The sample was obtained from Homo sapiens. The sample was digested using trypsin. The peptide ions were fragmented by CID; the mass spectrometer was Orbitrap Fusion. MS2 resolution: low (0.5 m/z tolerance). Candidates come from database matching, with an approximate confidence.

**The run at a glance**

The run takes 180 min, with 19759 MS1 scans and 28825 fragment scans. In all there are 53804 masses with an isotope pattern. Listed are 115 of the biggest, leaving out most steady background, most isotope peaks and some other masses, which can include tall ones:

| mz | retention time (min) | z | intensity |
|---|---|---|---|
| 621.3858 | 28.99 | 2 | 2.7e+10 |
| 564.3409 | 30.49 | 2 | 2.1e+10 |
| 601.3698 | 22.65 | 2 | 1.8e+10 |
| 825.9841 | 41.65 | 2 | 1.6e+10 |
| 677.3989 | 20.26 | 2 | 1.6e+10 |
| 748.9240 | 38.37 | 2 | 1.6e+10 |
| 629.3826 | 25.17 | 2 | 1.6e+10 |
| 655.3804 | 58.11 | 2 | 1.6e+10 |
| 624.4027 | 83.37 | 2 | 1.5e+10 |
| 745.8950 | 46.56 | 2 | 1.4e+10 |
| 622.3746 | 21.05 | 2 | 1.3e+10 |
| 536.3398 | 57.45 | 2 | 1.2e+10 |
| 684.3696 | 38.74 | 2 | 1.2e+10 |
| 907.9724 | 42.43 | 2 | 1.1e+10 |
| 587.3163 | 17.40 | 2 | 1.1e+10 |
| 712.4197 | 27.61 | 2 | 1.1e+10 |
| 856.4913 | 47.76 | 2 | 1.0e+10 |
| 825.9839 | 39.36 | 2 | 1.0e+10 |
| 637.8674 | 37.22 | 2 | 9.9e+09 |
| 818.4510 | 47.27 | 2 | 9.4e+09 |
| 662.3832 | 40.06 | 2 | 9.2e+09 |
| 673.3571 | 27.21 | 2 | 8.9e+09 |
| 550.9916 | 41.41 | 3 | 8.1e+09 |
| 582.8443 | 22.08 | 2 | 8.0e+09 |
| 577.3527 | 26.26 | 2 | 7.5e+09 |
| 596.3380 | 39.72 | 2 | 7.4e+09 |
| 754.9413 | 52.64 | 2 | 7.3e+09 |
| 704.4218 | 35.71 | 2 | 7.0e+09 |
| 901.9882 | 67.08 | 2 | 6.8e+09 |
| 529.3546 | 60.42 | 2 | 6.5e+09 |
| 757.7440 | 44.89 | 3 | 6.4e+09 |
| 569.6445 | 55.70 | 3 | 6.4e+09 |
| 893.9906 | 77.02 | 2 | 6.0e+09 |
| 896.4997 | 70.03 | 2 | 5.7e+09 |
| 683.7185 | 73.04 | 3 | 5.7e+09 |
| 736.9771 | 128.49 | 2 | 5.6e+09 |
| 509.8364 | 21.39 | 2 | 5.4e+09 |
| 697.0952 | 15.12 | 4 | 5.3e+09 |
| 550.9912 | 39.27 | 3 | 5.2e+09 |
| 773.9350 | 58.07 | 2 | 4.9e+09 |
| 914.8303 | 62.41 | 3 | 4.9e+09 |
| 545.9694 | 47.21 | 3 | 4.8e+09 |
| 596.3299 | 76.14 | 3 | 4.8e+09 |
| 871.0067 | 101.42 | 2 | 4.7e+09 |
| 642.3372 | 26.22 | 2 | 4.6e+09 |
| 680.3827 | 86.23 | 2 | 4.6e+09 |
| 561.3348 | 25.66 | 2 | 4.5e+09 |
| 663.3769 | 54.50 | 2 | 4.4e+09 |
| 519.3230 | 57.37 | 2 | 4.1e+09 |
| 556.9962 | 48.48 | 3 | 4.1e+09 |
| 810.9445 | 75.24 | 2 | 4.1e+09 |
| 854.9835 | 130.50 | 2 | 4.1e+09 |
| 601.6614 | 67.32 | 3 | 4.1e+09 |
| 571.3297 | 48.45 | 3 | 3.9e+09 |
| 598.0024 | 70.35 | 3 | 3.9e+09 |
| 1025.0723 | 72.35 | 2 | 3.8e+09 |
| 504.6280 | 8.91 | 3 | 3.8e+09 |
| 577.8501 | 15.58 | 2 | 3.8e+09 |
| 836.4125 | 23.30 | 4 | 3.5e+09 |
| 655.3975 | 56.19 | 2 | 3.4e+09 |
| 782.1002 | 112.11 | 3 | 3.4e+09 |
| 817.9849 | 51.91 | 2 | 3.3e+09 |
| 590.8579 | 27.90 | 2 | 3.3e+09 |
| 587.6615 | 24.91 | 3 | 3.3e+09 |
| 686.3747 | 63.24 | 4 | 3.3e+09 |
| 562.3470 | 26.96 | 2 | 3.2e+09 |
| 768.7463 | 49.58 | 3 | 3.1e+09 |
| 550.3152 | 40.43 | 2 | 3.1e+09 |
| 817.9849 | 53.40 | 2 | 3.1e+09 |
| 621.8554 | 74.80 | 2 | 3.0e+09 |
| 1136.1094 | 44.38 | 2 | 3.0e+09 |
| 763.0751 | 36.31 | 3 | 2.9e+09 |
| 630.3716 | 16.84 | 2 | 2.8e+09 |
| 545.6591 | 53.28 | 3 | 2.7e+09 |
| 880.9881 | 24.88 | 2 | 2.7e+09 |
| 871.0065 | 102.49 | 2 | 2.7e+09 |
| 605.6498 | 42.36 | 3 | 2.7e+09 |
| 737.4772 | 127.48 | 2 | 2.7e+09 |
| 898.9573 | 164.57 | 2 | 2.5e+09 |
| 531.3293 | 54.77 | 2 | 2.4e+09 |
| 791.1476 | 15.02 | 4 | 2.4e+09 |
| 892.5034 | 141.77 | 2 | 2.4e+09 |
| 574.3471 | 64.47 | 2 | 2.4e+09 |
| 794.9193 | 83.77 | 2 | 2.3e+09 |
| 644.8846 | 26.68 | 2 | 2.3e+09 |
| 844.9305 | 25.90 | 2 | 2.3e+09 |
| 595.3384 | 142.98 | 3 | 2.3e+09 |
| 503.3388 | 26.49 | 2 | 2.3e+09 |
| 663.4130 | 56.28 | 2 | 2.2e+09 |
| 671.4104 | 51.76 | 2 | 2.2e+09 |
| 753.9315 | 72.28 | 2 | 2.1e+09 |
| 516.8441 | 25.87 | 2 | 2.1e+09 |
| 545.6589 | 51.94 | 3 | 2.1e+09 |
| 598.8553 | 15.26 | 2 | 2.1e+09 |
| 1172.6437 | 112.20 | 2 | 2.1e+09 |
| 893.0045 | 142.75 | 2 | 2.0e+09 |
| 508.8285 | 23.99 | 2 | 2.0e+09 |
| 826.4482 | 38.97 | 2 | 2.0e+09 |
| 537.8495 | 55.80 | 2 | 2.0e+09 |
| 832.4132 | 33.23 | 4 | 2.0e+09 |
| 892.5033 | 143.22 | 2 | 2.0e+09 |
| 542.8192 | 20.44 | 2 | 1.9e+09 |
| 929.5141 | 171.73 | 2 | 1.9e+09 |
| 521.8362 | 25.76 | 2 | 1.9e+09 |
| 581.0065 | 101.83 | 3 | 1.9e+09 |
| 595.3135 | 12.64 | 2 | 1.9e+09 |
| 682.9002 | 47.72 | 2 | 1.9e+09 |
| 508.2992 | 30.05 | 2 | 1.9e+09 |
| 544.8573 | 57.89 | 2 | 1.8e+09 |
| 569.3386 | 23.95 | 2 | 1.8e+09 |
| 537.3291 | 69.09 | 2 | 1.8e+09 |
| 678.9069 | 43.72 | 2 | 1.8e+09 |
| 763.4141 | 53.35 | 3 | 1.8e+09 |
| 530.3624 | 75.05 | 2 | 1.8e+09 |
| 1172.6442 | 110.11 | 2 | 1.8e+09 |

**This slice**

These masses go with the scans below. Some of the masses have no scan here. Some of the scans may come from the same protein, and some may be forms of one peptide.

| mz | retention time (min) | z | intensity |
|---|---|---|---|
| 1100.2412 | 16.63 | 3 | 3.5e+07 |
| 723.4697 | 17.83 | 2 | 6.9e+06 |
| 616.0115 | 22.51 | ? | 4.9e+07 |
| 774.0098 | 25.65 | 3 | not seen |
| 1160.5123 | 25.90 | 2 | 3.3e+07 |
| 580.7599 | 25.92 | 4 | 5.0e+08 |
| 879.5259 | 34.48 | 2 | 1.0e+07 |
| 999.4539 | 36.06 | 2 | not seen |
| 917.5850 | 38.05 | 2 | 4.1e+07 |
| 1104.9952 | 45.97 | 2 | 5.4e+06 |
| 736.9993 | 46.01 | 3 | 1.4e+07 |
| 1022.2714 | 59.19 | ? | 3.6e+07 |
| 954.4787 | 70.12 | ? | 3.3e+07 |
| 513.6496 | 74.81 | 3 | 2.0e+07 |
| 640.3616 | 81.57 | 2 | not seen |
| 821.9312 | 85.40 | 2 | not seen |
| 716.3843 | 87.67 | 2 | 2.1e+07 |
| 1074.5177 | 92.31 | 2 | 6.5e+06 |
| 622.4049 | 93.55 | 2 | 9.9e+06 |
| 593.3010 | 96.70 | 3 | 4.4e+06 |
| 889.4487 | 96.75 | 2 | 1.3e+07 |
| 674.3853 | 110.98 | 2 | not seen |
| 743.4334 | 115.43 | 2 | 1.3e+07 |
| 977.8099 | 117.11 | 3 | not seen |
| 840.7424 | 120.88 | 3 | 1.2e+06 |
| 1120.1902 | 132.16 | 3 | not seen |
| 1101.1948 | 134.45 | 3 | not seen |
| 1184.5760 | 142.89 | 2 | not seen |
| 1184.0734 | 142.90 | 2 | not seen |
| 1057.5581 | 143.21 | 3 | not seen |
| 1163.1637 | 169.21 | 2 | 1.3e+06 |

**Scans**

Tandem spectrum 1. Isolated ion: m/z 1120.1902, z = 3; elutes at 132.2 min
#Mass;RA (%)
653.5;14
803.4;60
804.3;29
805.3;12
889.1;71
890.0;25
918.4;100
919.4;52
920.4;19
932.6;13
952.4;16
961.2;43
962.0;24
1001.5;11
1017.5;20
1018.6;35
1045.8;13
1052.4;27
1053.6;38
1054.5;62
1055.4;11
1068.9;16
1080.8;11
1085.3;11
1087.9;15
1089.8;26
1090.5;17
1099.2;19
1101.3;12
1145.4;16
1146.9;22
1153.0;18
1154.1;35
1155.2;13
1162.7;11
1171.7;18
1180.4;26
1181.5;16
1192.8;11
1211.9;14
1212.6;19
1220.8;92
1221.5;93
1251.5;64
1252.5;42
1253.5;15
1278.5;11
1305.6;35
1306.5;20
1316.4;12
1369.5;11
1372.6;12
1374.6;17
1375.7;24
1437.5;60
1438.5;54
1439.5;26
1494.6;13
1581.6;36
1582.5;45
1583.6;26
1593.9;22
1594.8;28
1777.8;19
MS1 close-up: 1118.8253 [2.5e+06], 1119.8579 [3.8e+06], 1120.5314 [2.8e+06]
Best candidate: (tmt)-SQC(cam)C(cam)SSLGAAWGSPC(cam)TLC(cam)QVDPIC(cam)GK(tmt) selected as M+1 (confidence 75%)
From: Fibrillin-1 (FBN1, P35555), if the peptide is right
Assignments: 918.4: y6+, 1220.8: b20++, 889.1: y13++, 1251.5: b10+, 1437.5: b11+, 803.4: y5+, 1438.5: b11+ 13C, 919.4: y6+ 13C, 961.2: y15++, 1252.5: b10+ 13C, 1053.6: y16++, 1581.6: b13+, 1305.6: y9+, 804.3: y5+ 13C, 1052.4: b7+, 1089.8: y17++, 1180.4: b9+, 1306.5: y9+ 13C, 1017.5: y7+, 1181.5: b9+ 13C, 653.5: y9++, 1494.6: b12+, 932.6: y14++, 1278.5: b21++

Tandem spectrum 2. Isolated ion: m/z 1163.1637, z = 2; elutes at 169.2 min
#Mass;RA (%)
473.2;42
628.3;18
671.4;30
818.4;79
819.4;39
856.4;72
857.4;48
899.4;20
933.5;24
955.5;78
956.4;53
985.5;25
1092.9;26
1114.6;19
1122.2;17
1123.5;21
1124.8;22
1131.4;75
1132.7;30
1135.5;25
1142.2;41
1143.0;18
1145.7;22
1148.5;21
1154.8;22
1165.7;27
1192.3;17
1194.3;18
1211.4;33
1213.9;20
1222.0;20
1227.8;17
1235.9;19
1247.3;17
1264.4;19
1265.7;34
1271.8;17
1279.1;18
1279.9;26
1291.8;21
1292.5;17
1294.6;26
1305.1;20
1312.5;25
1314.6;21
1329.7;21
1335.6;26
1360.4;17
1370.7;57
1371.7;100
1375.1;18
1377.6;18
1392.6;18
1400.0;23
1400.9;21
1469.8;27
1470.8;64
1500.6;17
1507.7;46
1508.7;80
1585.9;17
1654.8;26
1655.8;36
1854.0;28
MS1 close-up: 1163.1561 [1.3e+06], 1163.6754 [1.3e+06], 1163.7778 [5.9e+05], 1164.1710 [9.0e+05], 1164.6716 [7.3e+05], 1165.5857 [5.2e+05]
Best candidate: (tmt)-ANVNLDVPLQVDFPTPK(tmt) (confidence 99%)
From: Amyloid beta precursor protein binding family B member 2 (APBB2, Q92870)
Assignments: 818.4: y5+, 955.5: b7+, 856.4: b6+, 1370.7: y10+, 956.4: b7+ 13C, 857.4: b6+ 13C, 1507.7: b12+, 473.2: y2+, 819.4: y5+ 13C, 671.4: y4+, 1469.8: y11+, 1165.7: b9+, 1654.8: b13+, 933.5: y6+, 628.3: b4+, 1392.6: b11+

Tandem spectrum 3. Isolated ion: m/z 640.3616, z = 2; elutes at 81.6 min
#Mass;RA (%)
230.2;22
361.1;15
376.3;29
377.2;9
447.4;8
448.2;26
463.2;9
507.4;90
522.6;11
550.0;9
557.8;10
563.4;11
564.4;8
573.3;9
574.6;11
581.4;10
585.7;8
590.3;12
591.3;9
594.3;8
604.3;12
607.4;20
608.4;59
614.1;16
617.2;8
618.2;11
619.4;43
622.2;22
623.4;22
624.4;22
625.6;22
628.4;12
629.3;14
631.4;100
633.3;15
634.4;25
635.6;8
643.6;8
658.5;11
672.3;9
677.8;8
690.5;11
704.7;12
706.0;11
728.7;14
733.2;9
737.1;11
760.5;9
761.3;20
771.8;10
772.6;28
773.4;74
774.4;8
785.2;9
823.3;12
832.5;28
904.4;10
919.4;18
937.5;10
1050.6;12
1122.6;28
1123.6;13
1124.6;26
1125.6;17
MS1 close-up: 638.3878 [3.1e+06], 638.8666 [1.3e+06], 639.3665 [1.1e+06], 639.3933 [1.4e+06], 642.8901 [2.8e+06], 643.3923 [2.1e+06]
Best candidate: (tmt)-MSPLDMK(tmt) (confidence 55%)
From: Trafficking protein particle complex subunit 1 (TRAPPC1, Q9Y5R8), if the peptide is right
Assignments: 631.4: precursor-H2O++, 507.4: y2+, 773.4: b5+, 376.3: y1+, 832.5: y5+, 448.2: b2+, 622.2: y3+, 919.4: y6+, 361.1: b1+, 604.3: y3-H2O+, 658.5: b4+, 904.4: b6+, 377.2: y1+ 13C, 774.4: b5+ 13C

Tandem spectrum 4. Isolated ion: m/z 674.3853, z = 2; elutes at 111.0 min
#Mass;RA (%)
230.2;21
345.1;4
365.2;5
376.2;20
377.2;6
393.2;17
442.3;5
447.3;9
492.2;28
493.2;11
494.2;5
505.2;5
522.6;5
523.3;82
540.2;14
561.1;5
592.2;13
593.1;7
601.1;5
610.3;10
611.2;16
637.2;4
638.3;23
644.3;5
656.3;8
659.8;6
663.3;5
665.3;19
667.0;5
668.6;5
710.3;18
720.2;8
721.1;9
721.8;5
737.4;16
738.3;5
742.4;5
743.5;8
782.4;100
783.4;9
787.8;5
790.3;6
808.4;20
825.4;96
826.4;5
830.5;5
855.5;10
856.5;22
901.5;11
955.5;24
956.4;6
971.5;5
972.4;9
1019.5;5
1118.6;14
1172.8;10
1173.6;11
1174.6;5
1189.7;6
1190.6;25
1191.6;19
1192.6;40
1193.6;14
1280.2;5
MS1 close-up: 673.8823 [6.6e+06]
Best candidate: (tmt)-YFAVDFK(tmt) (confidence 90%)
From: Pituitary adenylate cyclase-activating polypeptide type I receptor (ADCYAP1R1, P41586)
Assignments: 825.4: b5+, 523.3: y2+, 955.5: y6+, 638.3: y3+, 376.2: y1+, 808.4: y5+, 665.3: precursor-H2O++, 710.3: b4+, 393.2: b1+, 737.4: y4+, 611.2: b3+, 540.2: b2+, 972.4: b6+, 377.2: y1+ 13C, 956.4: y6+ 13C, 826.4: b5+ 13C, 505.2: y2-H2O+, 738.3: y4+ 13C, 365.2: a1+

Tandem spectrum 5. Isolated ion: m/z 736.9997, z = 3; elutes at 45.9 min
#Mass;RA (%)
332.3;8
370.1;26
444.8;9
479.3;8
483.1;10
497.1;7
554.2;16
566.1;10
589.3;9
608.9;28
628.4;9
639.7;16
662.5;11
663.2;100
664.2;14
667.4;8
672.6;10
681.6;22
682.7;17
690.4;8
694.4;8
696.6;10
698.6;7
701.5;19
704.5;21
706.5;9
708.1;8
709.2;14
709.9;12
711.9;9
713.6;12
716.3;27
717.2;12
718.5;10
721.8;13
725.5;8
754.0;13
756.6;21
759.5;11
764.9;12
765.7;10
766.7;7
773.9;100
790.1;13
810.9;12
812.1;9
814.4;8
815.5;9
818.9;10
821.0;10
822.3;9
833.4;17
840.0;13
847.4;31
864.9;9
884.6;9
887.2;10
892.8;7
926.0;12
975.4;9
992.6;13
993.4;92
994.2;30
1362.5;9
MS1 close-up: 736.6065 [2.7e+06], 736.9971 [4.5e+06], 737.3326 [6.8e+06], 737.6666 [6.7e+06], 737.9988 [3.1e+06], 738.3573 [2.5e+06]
Best candidate: (tmt)-PNMC(cam)TC(cam)PSGQIAPSC(cam)GSR (confidence 99%)
From: Fibrillin-1 (FBN1, P35555)
Assignments: 663.2: y6+, 773.9: b12++, 993.4: b6+, 847.4: y8+, 994.2: b6+ 13C, 608.9: y12++ or b9-H2O++, 716.3: y7-H2O+, 681.6: b10++, 833.4: b5+, 554.2: b3-H2O+, 664.2: y6+ 13C, 717.2: y7-H2O+ 13C, 764.9: b12-H2O++, 566.1: y5+, 1362.5: b10+, 822.3: b13++, 975.4: y9+ or b6-H2O+, 479.3: y4+, 332.3: y6++

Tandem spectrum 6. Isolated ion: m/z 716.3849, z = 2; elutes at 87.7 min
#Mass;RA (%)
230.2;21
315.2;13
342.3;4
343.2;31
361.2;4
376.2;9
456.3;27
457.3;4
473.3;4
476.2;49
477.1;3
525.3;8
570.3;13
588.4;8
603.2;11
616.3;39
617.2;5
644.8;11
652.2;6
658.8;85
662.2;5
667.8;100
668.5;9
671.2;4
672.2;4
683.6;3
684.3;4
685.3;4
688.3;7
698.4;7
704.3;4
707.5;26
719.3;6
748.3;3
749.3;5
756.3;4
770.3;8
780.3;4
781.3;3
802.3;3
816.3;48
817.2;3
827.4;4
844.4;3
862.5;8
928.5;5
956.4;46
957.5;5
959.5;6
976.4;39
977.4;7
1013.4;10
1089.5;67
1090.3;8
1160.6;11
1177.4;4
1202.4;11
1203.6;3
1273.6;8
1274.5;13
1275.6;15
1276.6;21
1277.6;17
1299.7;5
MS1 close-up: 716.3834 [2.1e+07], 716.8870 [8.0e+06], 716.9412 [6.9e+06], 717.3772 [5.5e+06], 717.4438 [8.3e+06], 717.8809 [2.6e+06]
Best candidate: (tmt)-ILC(cam)PGGEGFRP (confidence 99%)
From: Fibrillin-1 (FBN1, P35555)
Assignments: 658.8: b10++, 1089.5: y10+, 476.2: y4+, 816.3: y8+, 956.4: b7+, 976.4: y9+, 616.3: b3+, 343.2: b1+, 456.3: b2+, 707.5: precursor-H2O++, 315.2: a1+, 1160.6: b9+, 1013.4: b8+, 588.4: a3+, 770.3: b5+, 1090.3: y10+ 13C, 977.4: y9+ 13C, 719.3: y7+, 957.5: b7+ 13C, 928.5: a7+, 1299.7: b10-NH3+, 662.2: y6+, 617.2: b3+ 13C, 827.4: b6+, 457.3: b2+ 13C, 817.2: y8+ 13C, 477.1: y4+ 13C

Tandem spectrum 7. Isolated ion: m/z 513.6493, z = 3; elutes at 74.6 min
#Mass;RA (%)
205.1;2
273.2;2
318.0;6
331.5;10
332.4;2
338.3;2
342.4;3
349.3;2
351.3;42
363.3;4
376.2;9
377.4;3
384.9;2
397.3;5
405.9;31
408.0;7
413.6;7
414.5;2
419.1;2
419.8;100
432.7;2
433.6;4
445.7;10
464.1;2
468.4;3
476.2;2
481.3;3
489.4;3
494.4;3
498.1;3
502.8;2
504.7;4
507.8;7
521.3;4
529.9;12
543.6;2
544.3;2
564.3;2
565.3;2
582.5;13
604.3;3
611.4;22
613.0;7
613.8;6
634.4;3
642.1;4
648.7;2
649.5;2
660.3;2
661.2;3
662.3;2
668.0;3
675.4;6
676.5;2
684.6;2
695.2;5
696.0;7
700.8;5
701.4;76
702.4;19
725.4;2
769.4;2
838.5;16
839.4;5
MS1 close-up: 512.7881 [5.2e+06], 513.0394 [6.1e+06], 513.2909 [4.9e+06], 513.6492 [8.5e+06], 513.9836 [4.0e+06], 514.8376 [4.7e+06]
Best candidate: GFIYK(tmt)PDLK(tmt) (confidence 99%)
From: Fibrillin-1 (FBN1, P35555)
Assignments: 419.8: b5++, 701.4: y4+, 351.3: y4++, 611.4: y6++, 702.4: y4+ 13C, 838.5: b5+, 582.5: b8++, 529.9: y5++, 445.7: y7+++, 376.2: y1+, 318.0: b3+, 839.4: b5+ 13C, 489.4: y2+, 468.4: b6++, 668.0: y7++, 377.4: y1+ 13C, 481.3: b4+, 604.3: y3+

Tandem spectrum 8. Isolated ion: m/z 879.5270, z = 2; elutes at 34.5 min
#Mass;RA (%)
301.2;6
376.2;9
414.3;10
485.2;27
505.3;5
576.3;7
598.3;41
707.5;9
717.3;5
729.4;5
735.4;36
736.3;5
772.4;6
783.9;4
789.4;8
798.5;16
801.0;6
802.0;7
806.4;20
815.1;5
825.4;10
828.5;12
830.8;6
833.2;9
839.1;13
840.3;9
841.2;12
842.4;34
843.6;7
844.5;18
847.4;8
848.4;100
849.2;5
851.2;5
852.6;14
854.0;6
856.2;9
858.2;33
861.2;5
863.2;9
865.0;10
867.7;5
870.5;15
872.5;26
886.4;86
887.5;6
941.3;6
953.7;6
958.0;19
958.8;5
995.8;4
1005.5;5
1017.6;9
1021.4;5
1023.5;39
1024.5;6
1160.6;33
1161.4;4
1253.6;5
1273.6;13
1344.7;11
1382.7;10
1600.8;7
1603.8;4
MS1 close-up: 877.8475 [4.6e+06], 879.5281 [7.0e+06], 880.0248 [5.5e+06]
Best candidate: (tmt)-AIAIHHPNVAEK(tmt) (confidence 99%)
From: Protease 1 (P15636, Achromobacter lyticus), a common contaminant
Assignments: 886.4: y6+, 598.3: b4+, 1023.5: y7+, 735.4: b5+, 1160.6: y8+, 485.2: b3+, 872.5: b6+, 844.5: a6+, 870.5: precursor-H2O++, 1273.6: y9+, 1344.7: y10+, 414.3: b2+, 1382.7: b11+, 707.5: a5+, 376.2: y1+, 789.4: y5+, 576.3: y3+, 1024.5: y7+ 13C, 887.5: y6+ 13C, 301.2: b1+, 772.4: y5-NH3+, 717.3: b5-H2O+, 729.4: y11++, 736.3: b5+ 13C, 1005.5: y7-H2O+, 505.3: y2+, 1253.6: b10+, 1161.4: y8+ 13C

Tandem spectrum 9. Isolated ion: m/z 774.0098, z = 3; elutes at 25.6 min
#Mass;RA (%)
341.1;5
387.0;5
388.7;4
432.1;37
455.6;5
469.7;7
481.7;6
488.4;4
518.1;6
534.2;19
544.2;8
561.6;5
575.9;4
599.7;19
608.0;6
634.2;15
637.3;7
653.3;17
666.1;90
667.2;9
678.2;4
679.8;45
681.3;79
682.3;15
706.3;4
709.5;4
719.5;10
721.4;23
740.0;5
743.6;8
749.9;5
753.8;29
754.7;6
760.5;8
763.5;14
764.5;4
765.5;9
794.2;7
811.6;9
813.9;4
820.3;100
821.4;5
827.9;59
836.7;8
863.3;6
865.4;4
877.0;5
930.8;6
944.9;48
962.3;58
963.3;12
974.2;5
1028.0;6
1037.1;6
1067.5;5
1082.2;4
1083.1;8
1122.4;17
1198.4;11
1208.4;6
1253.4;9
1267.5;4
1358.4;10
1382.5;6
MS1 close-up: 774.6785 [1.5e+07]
Best candidate: (tmt)-AWGHPC(cam)EMC(cam)PAQPHPC(cam)R (confidence 99%)
From: Fibrillin-1 (FBN1, P35555)
Assignments: 820.3: y13++, 666.1: y5+, 681.3: b4+, 827.9: b12++, 962.3: y8+, 944.9: b14++, 679.8: b9++, 432.1: y3+, 599.7: b8++, 534.2: b7++, 653.3: a4+, 1122.4: y9+, 682.3: b4+ 13C, 763.5: b11++ or y12-NH3++, 963.3: y8+ 13C, 1198.4: b8+, 1358.4: b9+, 1253.4: y10+, 667.2: y5+ 13C, 544.2: b3+, 469.7: b6++, 794.2: y6+, 481.7: y8++, 1382.5: y11+, 341.1: b4++, 1067.5: b7+, 561.6: y9++, 865.4: y7+

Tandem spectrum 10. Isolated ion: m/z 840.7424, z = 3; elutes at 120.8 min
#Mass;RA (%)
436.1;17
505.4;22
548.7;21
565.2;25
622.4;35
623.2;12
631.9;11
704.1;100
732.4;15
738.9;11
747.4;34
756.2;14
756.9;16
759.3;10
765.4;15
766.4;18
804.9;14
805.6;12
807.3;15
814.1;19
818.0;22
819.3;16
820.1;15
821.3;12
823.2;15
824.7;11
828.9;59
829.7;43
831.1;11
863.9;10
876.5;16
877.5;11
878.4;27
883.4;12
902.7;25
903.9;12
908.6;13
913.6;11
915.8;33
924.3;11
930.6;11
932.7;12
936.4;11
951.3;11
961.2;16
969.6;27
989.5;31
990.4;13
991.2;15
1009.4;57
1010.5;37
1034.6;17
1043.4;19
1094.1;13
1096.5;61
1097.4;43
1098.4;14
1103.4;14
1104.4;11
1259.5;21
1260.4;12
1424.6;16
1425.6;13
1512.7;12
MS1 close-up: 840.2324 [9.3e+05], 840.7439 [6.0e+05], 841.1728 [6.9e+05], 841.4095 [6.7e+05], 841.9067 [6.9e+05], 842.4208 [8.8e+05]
Best candidate: (tmt)-C(cam)LTQSGINGTYSPFSLETC(cam)R (confidence 99%)
From: Grancalcin (GCA, P28676)
Assignments: 704.1: b11-H2O++, 1096.5: y9+, 1009.4: y8+, 1097.4: y9+ 13C, 1010.5: y8+ 13C, 622.4: b10-H2O++, 747.4: b12-H2O++, 989.5: b7+, 969.6: b16-H2O++, 878.4: b14++, 565.2: y4+, 505.4: y8++, 548.7: y9++, 1259.5: y10+, 1043.4: b17++, 766.4: y13++, 436.1: y3+, 876.5: b6+, 819.3: b5+, 1424.6: b11+, 765.4: y6+, 732.4: b4+, 823.2: y14++, 804.9: b13++, 1103.4: b8+, 990.4: b7+ 13C, 1425.6: b11+ 13C, 1260.4: y10+ 13C, 1104.4: b8+ 13C, 877.5: b6+ 13C

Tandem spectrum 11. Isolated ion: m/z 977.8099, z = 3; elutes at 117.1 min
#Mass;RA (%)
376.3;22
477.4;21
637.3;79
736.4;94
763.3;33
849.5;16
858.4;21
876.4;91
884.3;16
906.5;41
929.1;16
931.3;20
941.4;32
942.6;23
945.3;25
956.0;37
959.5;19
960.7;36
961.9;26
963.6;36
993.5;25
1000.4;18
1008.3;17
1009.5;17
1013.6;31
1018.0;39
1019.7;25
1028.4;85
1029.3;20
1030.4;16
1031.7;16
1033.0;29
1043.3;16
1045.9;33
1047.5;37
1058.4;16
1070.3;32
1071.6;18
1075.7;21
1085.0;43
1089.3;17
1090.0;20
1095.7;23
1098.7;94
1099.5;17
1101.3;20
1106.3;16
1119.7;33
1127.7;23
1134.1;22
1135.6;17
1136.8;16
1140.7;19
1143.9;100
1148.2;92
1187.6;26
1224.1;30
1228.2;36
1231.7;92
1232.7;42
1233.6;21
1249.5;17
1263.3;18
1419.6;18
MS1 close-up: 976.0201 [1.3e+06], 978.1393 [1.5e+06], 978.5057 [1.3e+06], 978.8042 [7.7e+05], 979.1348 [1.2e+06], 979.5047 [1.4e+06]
Best candidate: TGPC(cam)FTVISNQM(ox)C(cam)QGQLSGIVC(cam)TK(tmt) (confidence 99%)
From: Fibrillin-1 (FBN1, P35555)
Assignments: 1098.7: b20++, 736.4: y4+, 1148.2: b21++, 876.4: b8+, 1028.4: y16++, 637.3: y3+, 1085.0: y17++, 906.5: y6+, 963.6: b9+, 1228.2: b22++, 763.3: b7+, 1013.6: b18++, 1033.0: b19-H2O++, 993.5: y7+, 376.3: y1+, 477.4: y2+, 858.4: b8-H2O+, 1419.6: y11+, 849.5: y5+

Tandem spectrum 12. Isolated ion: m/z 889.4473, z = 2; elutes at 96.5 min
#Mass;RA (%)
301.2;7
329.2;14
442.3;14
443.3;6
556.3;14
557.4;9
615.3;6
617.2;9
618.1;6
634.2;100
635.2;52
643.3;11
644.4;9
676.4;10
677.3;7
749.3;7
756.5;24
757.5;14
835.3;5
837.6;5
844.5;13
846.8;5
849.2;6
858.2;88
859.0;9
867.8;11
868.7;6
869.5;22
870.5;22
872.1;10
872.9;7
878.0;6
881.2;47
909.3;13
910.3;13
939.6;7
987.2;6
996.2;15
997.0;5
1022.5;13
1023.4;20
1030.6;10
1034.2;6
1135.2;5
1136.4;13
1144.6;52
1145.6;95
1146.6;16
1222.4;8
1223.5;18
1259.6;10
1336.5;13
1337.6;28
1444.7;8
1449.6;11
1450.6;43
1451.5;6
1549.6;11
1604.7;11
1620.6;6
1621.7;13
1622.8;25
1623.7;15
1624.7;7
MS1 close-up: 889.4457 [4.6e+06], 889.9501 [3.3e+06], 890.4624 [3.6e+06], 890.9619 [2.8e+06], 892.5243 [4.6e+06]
Best candidate: (tmt)-VLNSLLC(cam)DNGQC(cam)R (confidence 99%)
From: Fibrillin-1 (FBN1, P35555)
Assignments: 634.2: y5+, 635.2: y5+ 13C, 1144.6: b8+, 756.5: b5+, 869.5: b6+, 329.2: b1+, 442.3: b2+, 556.3: b3+, 757.5: b5+ 13C, 909.3: y7+, 1022.5: y8+, 1336.5: y11+, 643.3: b4+, 1449.6: y12+, 617.2: y5-NH3+, 1222.4: y10+, 749.3: y6+, 301.2: a1+, 615.3: a4+

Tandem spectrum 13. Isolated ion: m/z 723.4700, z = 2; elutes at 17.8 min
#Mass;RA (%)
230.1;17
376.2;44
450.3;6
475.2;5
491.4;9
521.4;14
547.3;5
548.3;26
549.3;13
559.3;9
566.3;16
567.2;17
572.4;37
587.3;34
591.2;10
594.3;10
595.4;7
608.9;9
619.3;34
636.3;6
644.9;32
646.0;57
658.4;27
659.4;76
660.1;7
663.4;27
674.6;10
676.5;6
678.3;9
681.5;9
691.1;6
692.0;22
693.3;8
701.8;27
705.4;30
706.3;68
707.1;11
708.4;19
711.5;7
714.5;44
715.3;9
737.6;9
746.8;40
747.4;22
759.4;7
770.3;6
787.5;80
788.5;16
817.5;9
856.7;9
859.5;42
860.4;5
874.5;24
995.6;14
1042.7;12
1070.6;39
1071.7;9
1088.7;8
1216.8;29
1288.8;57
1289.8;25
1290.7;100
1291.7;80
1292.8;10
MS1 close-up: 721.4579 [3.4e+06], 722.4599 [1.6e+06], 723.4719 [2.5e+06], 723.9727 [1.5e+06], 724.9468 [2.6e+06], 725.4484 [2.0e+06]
Best candidate: (tmt)-K(tmt)AESPVK(tmt) (confidence 99%)
From: Neurofilament medium polypeptide (NEFM, P07197)
Assignments: 787.5: b3+, 659.4: y4+, 376.2: y1+, 714.5: precursor-H2O++, 859.5: y6+, 1070.6: b6+, 572.4: y3+, 587.3: b1+, 658.4: b2+, 874.5: b4+, 1071.7: b6+ 13C, 559.3: a1+, 759.4: a3+, 475.2: y2+, 860.4: y6+ 13C

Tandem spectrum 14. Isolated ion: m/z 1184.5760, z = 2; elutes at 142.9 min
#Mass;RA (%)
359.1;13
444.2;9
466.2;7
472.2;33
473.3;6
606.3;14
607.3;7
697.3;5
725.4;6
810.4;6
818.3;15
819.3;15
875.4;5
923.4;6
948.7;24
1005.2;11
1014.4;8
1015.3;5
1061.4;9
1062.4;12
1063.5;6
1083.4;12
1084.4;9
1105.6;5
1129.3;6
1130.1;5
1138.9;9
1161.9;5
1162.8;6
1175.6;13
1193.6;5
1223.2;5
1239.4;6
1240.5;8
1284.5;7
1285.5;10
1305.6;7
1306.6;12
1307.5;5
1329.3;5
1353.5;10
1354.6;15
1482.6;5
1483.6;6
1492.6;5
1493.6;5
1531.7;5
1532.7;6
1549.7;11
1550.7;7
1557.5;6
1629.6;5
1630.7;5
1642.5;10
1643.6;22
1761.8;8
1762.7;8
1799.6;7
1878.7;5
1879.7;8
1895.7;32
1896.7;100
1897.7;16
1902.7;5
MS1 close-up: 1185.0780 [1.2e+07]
Best candidate: (tmt)-EIPGVC(cam)EN(deam)GVC(cam)INMVGSFR (confidence 80%) or (tmt)-EIPGVC(cam)ENGVC(cam)INMVGSFR selected as M+1 (confidence 5%)
Deamidation and a 13C precursor both add about 1 Da.
From: Fibrillin-1 (FBN1, P35555)
Assignments for the leading candidate: 1896.7: y17+, 472.2: b2+, 948.7: y17++, 1643.6: y14+, 1897.7: y17+ 13C, 1354.6: y12+, 359.1: b1+, 1175.6: precursor-H2O++, 1083.4: y9+, 1285.5: b10+, 1084.4: y9+ 13C, 444.2: a2+, 1879.7: y17-NH3+, 1014.4: b7+, 1799.6: y16+, 466.2: y4+, 923.4: y8+, 1239.4: y11+, 725.4: b5+, 473.3: b2+ 13C, 810.4: y7+, 1483.6: y13+, 697.3: a5+, 1878.7: y17-H2O+, 1902.7: b15+, 1015.3: b7+ 13C

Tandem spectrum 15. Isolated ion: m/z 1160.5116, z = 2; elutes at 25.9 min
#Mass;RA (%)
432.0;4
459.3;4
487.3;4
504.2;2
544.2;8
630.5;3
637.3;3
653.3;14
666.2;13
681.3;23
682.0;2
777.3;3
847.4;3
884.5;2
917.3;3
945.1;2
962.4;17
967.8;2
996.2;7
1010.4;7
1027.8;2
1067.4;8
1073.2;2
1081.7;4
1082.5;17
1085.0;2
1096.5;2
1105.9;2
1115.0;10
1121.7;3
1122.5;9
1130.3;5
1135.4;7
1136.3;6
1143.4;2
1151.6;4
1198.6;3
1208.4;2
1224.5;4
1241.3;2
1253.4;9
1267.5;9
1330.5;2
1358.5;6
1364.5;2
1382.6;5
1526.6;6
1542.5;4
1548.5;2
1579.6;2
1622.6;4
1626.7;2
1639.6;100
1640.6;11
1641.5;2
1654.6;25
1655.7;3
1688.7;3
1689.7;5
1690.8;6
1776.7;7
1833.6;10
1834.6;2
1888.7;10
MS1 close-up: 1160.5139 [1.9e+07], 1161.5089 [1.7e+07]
Same neutral mass as scan 9, at another charge and at about the same time. Recurring here: scan 9's b8+, b9+, y3+, y5+, y8+, y9+, y10+ and y11+.
Best candidate: (tmt)-AWGHPC(cam)EMC(cam)PAQPHPC(cam)R (confidence 99%)
From: Fibrillin-1 (FBN1, P35555)
Assignments: 1639.6: y13+, 1654.6: b12+, 681.3: b4+, 962.4: y8+, 653.3: a4+, 666.2: y5+, 1640.6: y13+ 13C, 1833.6: y15+, 1888.7: b14+, 1122.5: y9+, 1253.4: y10+, 1067.4: b7+, 544.2: b3+, 1010.4: y16++, 1776.7: y14+, 1526.6: b11+, 1358.5: b9+, 1382.6: y11+, 1151.6: precursor-H2O++, 487.3: b2+, 432.0: y3+, 1542.5: y12+, 1622.6: y13-NH3+, 459.3: a2+, 1655.7: b12+ 13C, 917.3: y15++, 1198.6: b8+, 847.4: y7-H2O+, 777.3: y6-NH3+, 1364.5: y11-H2O+, 1330.5: a9+, 1834.6: y15+ 13C

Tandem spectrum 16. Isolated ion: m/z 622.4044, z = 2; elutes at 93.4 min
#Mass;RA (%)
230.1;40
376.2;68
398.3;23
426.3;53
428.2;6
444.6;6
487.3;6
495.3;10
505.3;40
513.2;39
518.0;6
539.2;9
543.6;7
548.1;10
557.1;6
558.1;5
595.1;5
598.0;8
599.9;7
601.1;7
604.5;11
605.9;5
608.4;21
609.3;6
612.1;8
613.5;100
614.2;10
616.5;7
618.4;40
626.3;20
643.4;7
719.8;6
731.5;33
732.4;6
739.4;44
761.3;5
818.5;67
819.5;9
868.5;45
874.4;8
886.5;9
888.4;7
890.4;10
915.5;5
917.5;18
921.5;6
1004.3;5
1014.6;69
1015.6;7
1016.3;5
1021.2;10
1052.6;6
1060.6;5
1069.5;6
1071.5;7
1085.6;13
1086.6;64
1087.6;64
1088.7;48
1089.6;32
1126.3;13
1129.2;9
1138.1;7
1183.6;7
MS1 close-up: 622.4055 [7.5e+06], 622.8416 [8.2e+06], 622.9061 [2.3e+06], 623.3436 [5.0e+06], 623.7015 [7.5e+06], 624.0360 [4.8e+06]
Best candidate: (tmt)-PVSLLEK(tmt) (confidence 99%)
From: Myc box-dependent-interacting protein 1 (BIN1, O00499) (or a close relative)
Assignments: 613.5: precursor-H2O++, 376.2: y1+, 818.5: y5+, 426.3: b2+, 868.5: b6+, 739.4: b5+, 618.4: y3+, 505.3: y2+, 513.2: b3+, 731.5: y4+, 398.3: a2+, 608.4: b4-H2O+, 626.3: b4+, 917.5: y6+, 495.3: b3-H2O+, 819.5: y5+ 13C, 487.3: y2-H2O+, 732.4: y4+ 13C, 609.3: b4-H2O+ 13C

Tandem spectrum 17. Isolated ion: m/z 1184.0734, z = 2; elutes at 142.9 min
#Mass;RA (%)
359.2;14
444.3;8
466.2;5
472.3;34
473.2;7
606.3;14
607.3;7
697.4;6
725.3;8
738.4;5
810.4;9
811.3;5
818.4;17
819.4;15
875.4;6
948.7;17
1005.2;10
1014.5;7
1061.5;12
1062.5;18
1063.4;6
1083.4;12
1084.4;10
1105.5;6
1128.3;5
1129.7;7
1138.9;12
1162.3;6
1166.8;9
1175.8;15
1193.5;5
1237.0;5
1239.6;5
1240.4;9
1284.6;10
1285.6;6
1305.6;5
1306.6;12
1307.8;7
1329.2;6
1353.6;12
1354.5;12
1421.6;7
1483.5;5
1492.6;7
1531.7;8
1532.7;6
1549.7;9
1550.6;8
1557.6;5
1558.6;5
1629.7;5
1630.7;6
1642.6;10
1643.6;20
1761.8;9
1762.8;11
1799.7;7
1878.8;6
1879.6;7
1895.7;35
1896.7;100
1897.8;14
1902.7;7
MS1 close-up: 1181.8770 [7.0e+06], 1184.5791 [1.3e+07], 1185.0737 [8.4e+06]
Best candidate: (tmt)-EIPGVC(cam)ENGVC(cam)INMVGSFR (confidence 90%)
From: Fibrillin-1 (FBN1, P35555)
Assignments: 1895.7: y17+, 472.3: b2+, 948.7: y17++, 1175.8: precursor-NH3++, 359.2: b1+, 1353.6: y12+, 1354.5: y12+ 13C, 1083.4: y9+, 1642.6: y14+, 1005.2: y18++, 1284.6: b10+, 1084.4: y9+ 13C, 810.4: y7+, 725.3: b5+, 444.3: a2+, 1014.5: b7+, 473.2: b2+ 13C, 1879.6: y17-NH3+ 13C, 1285.6: b10+ 13C, 697.4: a5+, 1878.8: y17-NH3+, 811.3: y7+ 13C, 466.2: y4+, 1557.6: b12+, 1558.6: b12+ 13C, 1239.6: y11+, 1128.3: b8+

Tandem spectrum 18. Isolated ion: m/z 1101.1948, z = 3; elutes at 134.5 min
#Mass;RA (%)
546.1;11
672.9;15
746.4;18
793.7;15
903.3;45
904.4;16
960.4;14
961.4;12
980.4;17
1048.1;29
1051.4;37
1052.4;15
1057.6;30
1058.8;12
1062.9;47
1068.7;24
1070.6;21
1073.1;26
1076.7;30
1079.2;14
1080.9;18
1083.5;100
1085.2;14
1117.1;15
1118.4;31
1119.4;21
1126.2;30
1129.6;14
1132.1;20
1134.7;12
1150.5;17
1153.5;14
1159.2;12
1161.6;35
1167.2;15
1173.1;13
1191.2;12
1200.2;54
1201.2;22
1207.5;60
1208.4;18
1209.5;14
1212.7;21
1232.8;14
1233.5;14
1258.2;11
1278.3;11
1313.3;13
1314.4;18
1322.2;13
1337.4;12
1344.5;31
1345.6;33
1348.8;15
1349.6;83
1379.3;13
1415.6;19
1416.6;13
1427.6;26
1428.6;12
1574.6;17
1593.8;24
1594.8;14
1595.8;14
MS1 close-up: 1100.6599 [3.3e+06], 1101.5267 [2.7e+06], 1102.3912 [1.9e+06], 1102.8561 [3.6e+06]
Best candidate: (tmt)-GGIC(cam)NGDGGTPLVC(cam)EGLAHGVASFSLGPC(cam)GR (confidence 90%)
From: Azurocidin (AZU1, P20160)
Assignments: 1083.5: y21-H2O++, 1207.5: y12+, 1200.2: y24++, 903.3: b7+, 1051.4: y10+, 1161.6: b22++, 1345.6: y13+ 13C, 1344.5: y13+, 1118.4: b10+, 1076.7: b20++, 1126.2: b21++, 1048.1: b19++, 1427.6: b13+, 1119.4: b10+ 13C, 1415.6: y14+, 1208.4: y12+ 13C, 746.4: y7+, 1150.5: y11+, 980.4: y9+, 904.4: b7+ 13C, 1052.4: y10+ 13C, 672.9: y13++, 1117.1: b21-H2O++, 960.4: b8+, 1416.6: y14+ 13C, 1322.2: b25++, 1428.6: b13+ 13C, 546.1: y5+

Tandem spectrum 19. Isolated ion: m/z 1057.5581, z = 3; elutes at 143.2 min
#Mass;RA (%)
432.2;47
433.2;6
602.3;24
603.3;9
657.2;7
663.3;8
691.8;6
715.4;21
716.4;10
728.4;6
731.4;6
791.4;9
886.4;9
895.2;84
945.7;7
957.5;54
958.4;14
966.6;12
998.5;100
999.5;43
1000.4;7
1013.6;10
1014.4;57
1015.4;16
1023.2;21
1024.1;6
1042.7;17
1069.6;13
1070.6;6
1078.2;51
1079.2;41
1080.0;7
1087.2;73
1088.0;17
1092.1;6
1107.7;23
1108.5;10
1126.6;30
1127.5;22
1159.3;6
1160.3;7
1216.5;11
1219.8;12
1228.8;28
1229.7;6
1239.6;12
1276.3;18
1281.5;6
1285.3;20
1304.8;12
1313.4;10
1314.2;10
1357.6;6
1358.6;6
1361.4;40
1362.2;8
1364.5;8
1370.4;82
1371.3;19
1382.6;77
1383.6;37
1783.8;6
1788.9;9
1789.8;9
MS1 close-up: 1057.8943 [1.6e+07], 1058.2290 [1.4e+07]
Best candidate: none found

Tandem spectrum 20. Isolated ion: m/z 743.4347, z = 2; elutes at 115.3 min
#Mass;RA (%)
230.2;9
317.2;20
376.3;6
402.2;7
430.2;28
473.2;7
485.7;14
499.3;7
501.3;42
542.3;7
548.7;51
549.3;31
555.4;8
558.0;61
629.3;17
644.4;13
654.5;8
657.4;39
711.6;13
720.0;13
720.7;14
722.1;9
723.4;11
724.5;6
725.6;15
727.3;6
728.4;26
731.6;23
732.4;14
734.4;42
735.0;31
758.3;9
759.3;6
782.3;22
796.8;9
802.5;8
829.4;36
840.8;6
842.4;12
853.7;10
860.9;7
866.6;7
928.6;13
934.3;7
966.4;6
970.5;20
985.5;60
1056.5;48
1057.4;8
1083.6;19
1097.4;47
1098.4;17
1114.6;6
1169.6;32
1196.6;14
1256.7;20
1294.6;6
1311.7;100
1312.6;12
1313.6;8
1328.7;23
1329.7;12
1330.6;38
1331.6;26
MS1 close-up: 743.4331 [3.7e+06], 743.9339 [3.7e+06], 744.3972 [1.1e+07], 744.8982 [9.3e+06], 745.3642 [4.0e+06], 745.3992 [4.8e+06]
Best candidate: (tmt)-SLAGVANQLLDR (confidence 99%)
From: Band 3 anion transport protein (SLC4A1, P02730)
Assignments: 1311.7: b11+, 985.5: y9+, 1056.5: y10+, 734.4: precursor-H2O++, 501.3: b3+, 657.4: b5+, 829.4: y7+, 1169.6: y11+, 430.2: b2+, 728.4: b6+, 970.5: b8+, 317.2: b1+, 1083.6: b9+, 629.3: a5+, 1196.6: b10+, 644.4: y5+, 928.6: y8+, 1312.6: b11+ 13C, 842.4: b7+, 758.3: y6+, 1057.4: y10+ 13C, 473.2: a3+, 499.3: y4-NH3+, 402.2: a2+, 1294.6: b11-NH3+

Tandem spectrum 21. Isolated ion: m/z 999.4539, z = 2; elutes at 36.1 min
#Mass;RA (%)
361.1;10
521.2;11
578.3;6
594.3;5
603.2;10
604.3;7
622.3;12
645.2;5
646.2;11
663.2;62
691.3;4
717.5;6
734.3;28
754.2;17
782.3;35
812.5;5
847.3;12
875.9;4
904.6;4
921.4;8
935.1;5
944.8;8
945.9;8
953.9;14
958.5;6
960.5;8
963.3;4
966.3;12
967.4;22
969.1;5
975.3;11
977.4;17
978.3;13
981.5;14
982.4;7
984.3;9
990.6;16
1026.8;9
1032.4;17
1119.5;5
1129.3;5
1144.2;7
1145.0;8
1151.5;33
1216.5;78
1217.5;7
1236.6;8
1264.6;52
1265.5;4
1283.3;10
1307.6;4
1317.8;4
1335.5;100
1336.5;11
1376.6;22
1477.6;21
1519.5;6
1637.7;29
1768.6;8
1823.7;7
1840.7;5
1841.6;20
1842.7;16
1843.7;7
Relative to scan 5, this peptide measures about 211.08 Da lighter. Recurring here: scan 5's y6+ and y8+. Shifted by that mass: scan 5's b5+ to 622.3 (b3+ here), b6+ to 782.3 (b4+ here), b10+ to 1151.5 (b8+ here).
Best candidate: (tmt)-MC(cam)TC(cam)PSGQIAPSC(cam)GSR (confidence 90%)
From: Fibrillin-1 (FBN1, P35555)
Assignments: 1335.5: b10+, 1216.5: y12+, 663.2: y6+, 1264.6: b9+, 782.3: b4+, 1151.5: b8+, 1637.7: y15+, 734.3: y7+, 1376.6: y13+, 1477.6: y14+, 754.2: a4+, 1032.4: y10+, 990.6: precursor-H2O++, 966.3: b6+, 847.3: y8+, 622.3: b3+, 646.2: y6-NH3+, 975.3: y9+, 521.2: b2+, 1336.5: b10+ 13C, 361.1: b1+, 1217.5: y12+ 13C, 1823.7: b15+, 1519.5: b12+, 958.5: y9-NH3+, 1119.5: y11+, 594.3: a3+, 645.2: y6-H2O+, 1307.6: a10+, 1265.5: b9+ 13C

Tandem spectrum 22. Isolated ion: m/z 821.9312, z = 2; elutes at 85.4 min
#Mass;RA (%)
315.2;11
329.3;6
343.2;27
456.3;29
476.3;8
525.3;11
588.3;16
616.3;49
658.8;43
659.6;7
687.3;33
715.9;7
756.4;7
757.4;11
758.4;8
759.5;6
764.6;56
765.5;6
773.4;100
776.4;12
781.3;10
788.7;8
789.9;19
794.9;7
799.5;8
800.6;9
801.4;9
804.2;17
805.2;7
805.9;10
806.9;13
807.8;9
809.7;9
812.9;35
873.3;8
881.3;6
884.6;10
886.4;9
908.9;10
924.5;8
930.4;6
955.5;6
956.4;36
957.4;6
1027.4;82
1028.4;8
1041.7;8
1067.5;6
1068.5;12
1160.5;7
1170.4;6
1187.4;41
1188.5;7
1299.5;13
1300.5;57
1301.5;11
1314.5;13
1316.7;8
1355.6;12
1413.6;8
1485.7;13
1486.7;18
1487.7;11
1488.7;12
Against scan 6, this peptide measures about 211.09 Da heavier. Recurring here: scan 6's b1+, b2+, b3+, b7+, b9+ and b10++. Shifted by that mass: scan 6's y4+ to 687.3 (y6+ here), y6+ to 873.3 (y8+ here), y7+ to 930.4 (y9+ here), y8+ to 1027.4 (y10+ here), y9+ to 1187.4 (y11+ here).
Best candidate: (tmt)-ILC(cam)PGGEGFRPNP (confidence 99%)
From: Fibrillin-1 (FBN1, P35555)
Assignments: 1027.4: y10+, 1300.5: y12+, 764.6: b12++, 616.3: b3+, 658.8: b10++, 1187.4: y11+, 956.4: b7+, 812.9: precursor-H2O++, 687.3: y6+, 456.3: b2+, 343.2: b1+, 588.3: a3+, 1299.5: b10-NH3+, 1301.5: y12+ 13C, 315.2: a1+, 1413.6: b11+, 1028.4: y10+ 13C, 873.3: y8+, 1316.7: b10+, 1160.5: b9+, 1188.5: y11+ 13C, 957.4: b7+ 13C, 930.4: y9+, 1170.4: y11-NH3+

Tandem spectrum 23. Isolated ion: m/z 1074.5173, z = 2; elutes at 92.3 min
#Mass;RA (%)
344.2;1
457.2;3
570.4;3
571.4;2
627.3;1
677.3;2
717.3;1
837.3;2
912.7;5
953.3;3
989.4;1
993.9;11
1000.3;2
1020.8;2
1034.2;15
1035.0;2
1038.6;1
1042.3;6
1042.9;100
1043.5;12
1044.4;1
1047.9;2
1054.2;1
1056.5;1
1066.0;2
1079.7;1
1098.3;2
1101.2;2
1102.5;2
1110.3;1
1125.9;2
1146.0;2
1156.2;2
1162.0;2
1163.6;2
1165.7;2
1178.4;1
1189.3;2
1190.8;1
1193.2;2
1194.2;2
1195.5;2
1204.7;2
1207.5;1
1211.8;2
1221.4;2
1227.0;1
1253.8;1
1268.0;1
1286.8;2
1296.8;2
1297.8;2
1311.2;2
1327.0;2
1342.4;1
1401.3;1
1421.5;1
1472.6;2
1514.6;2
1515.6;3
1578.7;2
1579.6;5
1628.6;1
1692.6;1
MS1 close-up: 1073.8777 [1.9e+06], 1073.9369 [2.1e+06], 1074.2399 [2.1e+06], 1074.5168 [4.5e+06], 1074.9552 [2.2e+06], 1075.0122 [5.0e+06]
Best candidate: (tmt)-NLIGTYM(ox)C(cam)IC(cam)GPGYQR (confidence 90%)
From: Fibrillin-1 (FBN1, P35555)
Assignments: 570.4: b3+, 457.2: b2+, 1578.7: y13+

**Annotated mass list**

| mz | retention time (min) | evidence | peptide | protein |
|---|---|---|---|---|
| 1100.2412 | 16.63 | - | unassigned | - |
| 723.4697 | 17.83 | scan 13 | (tmt)-K(tmt)AESPVK(tmt) | NEFM |
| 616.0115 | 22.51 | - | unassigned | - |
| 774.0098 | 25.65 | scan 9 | (tmt)-AWGHPC(cam)EMC(cam)PAQPHPC(cam)R | FBN1 |
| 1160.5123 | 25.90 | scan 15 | (tmt)-AWGHPC(cam)EMC(cam)PAQPHPC(cam)R | FBN1 |
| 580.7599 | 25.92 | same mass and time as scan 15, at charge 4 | (tmt)-AWGHPC(cam)EMC(cam)PAQPHPC(cam)R | FBN1 |
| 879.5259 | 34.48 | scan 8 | (tmt)-AIAIHHPNVAEK(tmt) | Protease 1 (P15636) of Achromobacter lyticus, a contaminant |
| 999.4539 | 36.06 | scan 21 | (tmt)-MC(cam)TC(cam)PSGQIAPSC(cam)GSR | FBN1 |
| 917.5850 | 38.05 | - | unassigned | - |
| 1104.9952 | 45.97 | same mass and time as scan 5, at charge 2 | (tmt)-PNMC(cam)TC(cam)PSGQIAPSC(cam)GSR | FBN1 |
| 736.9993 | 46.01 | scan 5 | (tmt)-PNMC(cam)TC(cam)PSGQIAPSC(cam)GSR | FBN1 |
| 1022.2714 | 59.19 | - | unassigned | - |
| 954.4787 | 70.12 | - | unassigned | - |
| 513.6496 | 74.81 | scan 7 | GFIYK(tmt)PDLK(tmt) | FBN1 |
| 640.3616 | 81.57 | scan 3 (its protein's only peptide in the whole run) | (tmt)-MSPLDMK(tmt) (uncertain) | TRAPPC1, if the peptide is right (rests on one peptide) |
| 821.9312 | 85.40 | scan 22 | (tmt)-ILC(cam)PGGEGFRPNP | FBN1 |
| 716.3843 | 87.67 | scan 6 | (tmt)-ILC(cam)PGGEGFRP | FBN1 |
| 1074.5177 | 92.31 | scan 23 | (tmt)-NLIGTYM(ox)C(cam)IC(cam)GPGYQR | FBN1 |
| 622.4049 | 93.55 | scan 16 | (tmt)-PVSLLEK(tmt) | BIN1 (or a close relative) |
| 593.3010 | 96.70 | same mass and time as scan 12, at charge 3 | (tmt)-VLNSLLC(cam)DNGQC(cam)R | FBN1 |
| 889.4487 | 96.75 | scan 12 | (tmt)-VLNSLLC(cam)DNGQC(cam)R | FBN1 |
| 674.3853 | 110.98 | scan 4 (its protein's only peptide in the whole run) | (tmt)-YFAVDFK(tmt) | ADCYAP1R1 (rests on one peptide) |
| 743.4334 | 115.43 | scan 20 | (tmt)-SLAGVANQLLDR | SLC4A1 |
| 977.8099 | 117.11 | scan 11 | TGPC(cam)FTVISNQM(ox)C(cam)QGQLSGIVC(cam)TK(tmt) | FBN1 |
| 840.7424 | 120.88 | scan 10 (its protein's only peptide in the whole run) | (tmt)-C(cam)LTQSGINGTYSPFSLETC(cam)R | GCA (rests on one peptide) |
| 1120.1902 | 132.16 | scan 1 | (tmt)-SQC(cam)C(cam)SSLGAAWGSPC(cam)TLC(cam)QVDPIC(cam)GK(tmt) selected as M+1 (uncertain) | FBN1, if the peptide is right |
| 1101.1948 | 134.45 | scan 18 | (tmt)-GGIC(cam)NGDGGTPLVC(cam)EGLAHGVASFSLGPC(cam)GR | AZU1 |
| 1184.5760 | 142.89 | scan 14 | (tmt)-EIPGVC(cam)EN(deam)GVC(cam)INMVGSFR (uncertain) | FBN1 |
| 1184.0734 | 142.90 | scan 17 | (tmt)-EIPGVC(cam)ENGVC(cam)INMVGSFR | FBN1 |
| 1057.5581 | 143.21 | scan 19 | unassigned | - |
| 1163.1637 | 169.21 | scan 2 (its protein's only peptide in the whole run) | (tmt)-ANVNLDVPLQVDFPTPK(tmt) | APBB2 (rests on one peptide) |

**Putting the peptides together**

- Scans 5, 6, 7, 9, 11, 12, 14, 15, 17, 21, 22 and 23: 10 peptides of Fibrillin-1 (FBN1, P35555). These scans cover residues 97-114, 183-206, 216-232, 770-782, 795-803, 1587-1599, 1772-1790 and 2267-2282 of its 2871 residues. Scan 1 may belong here too.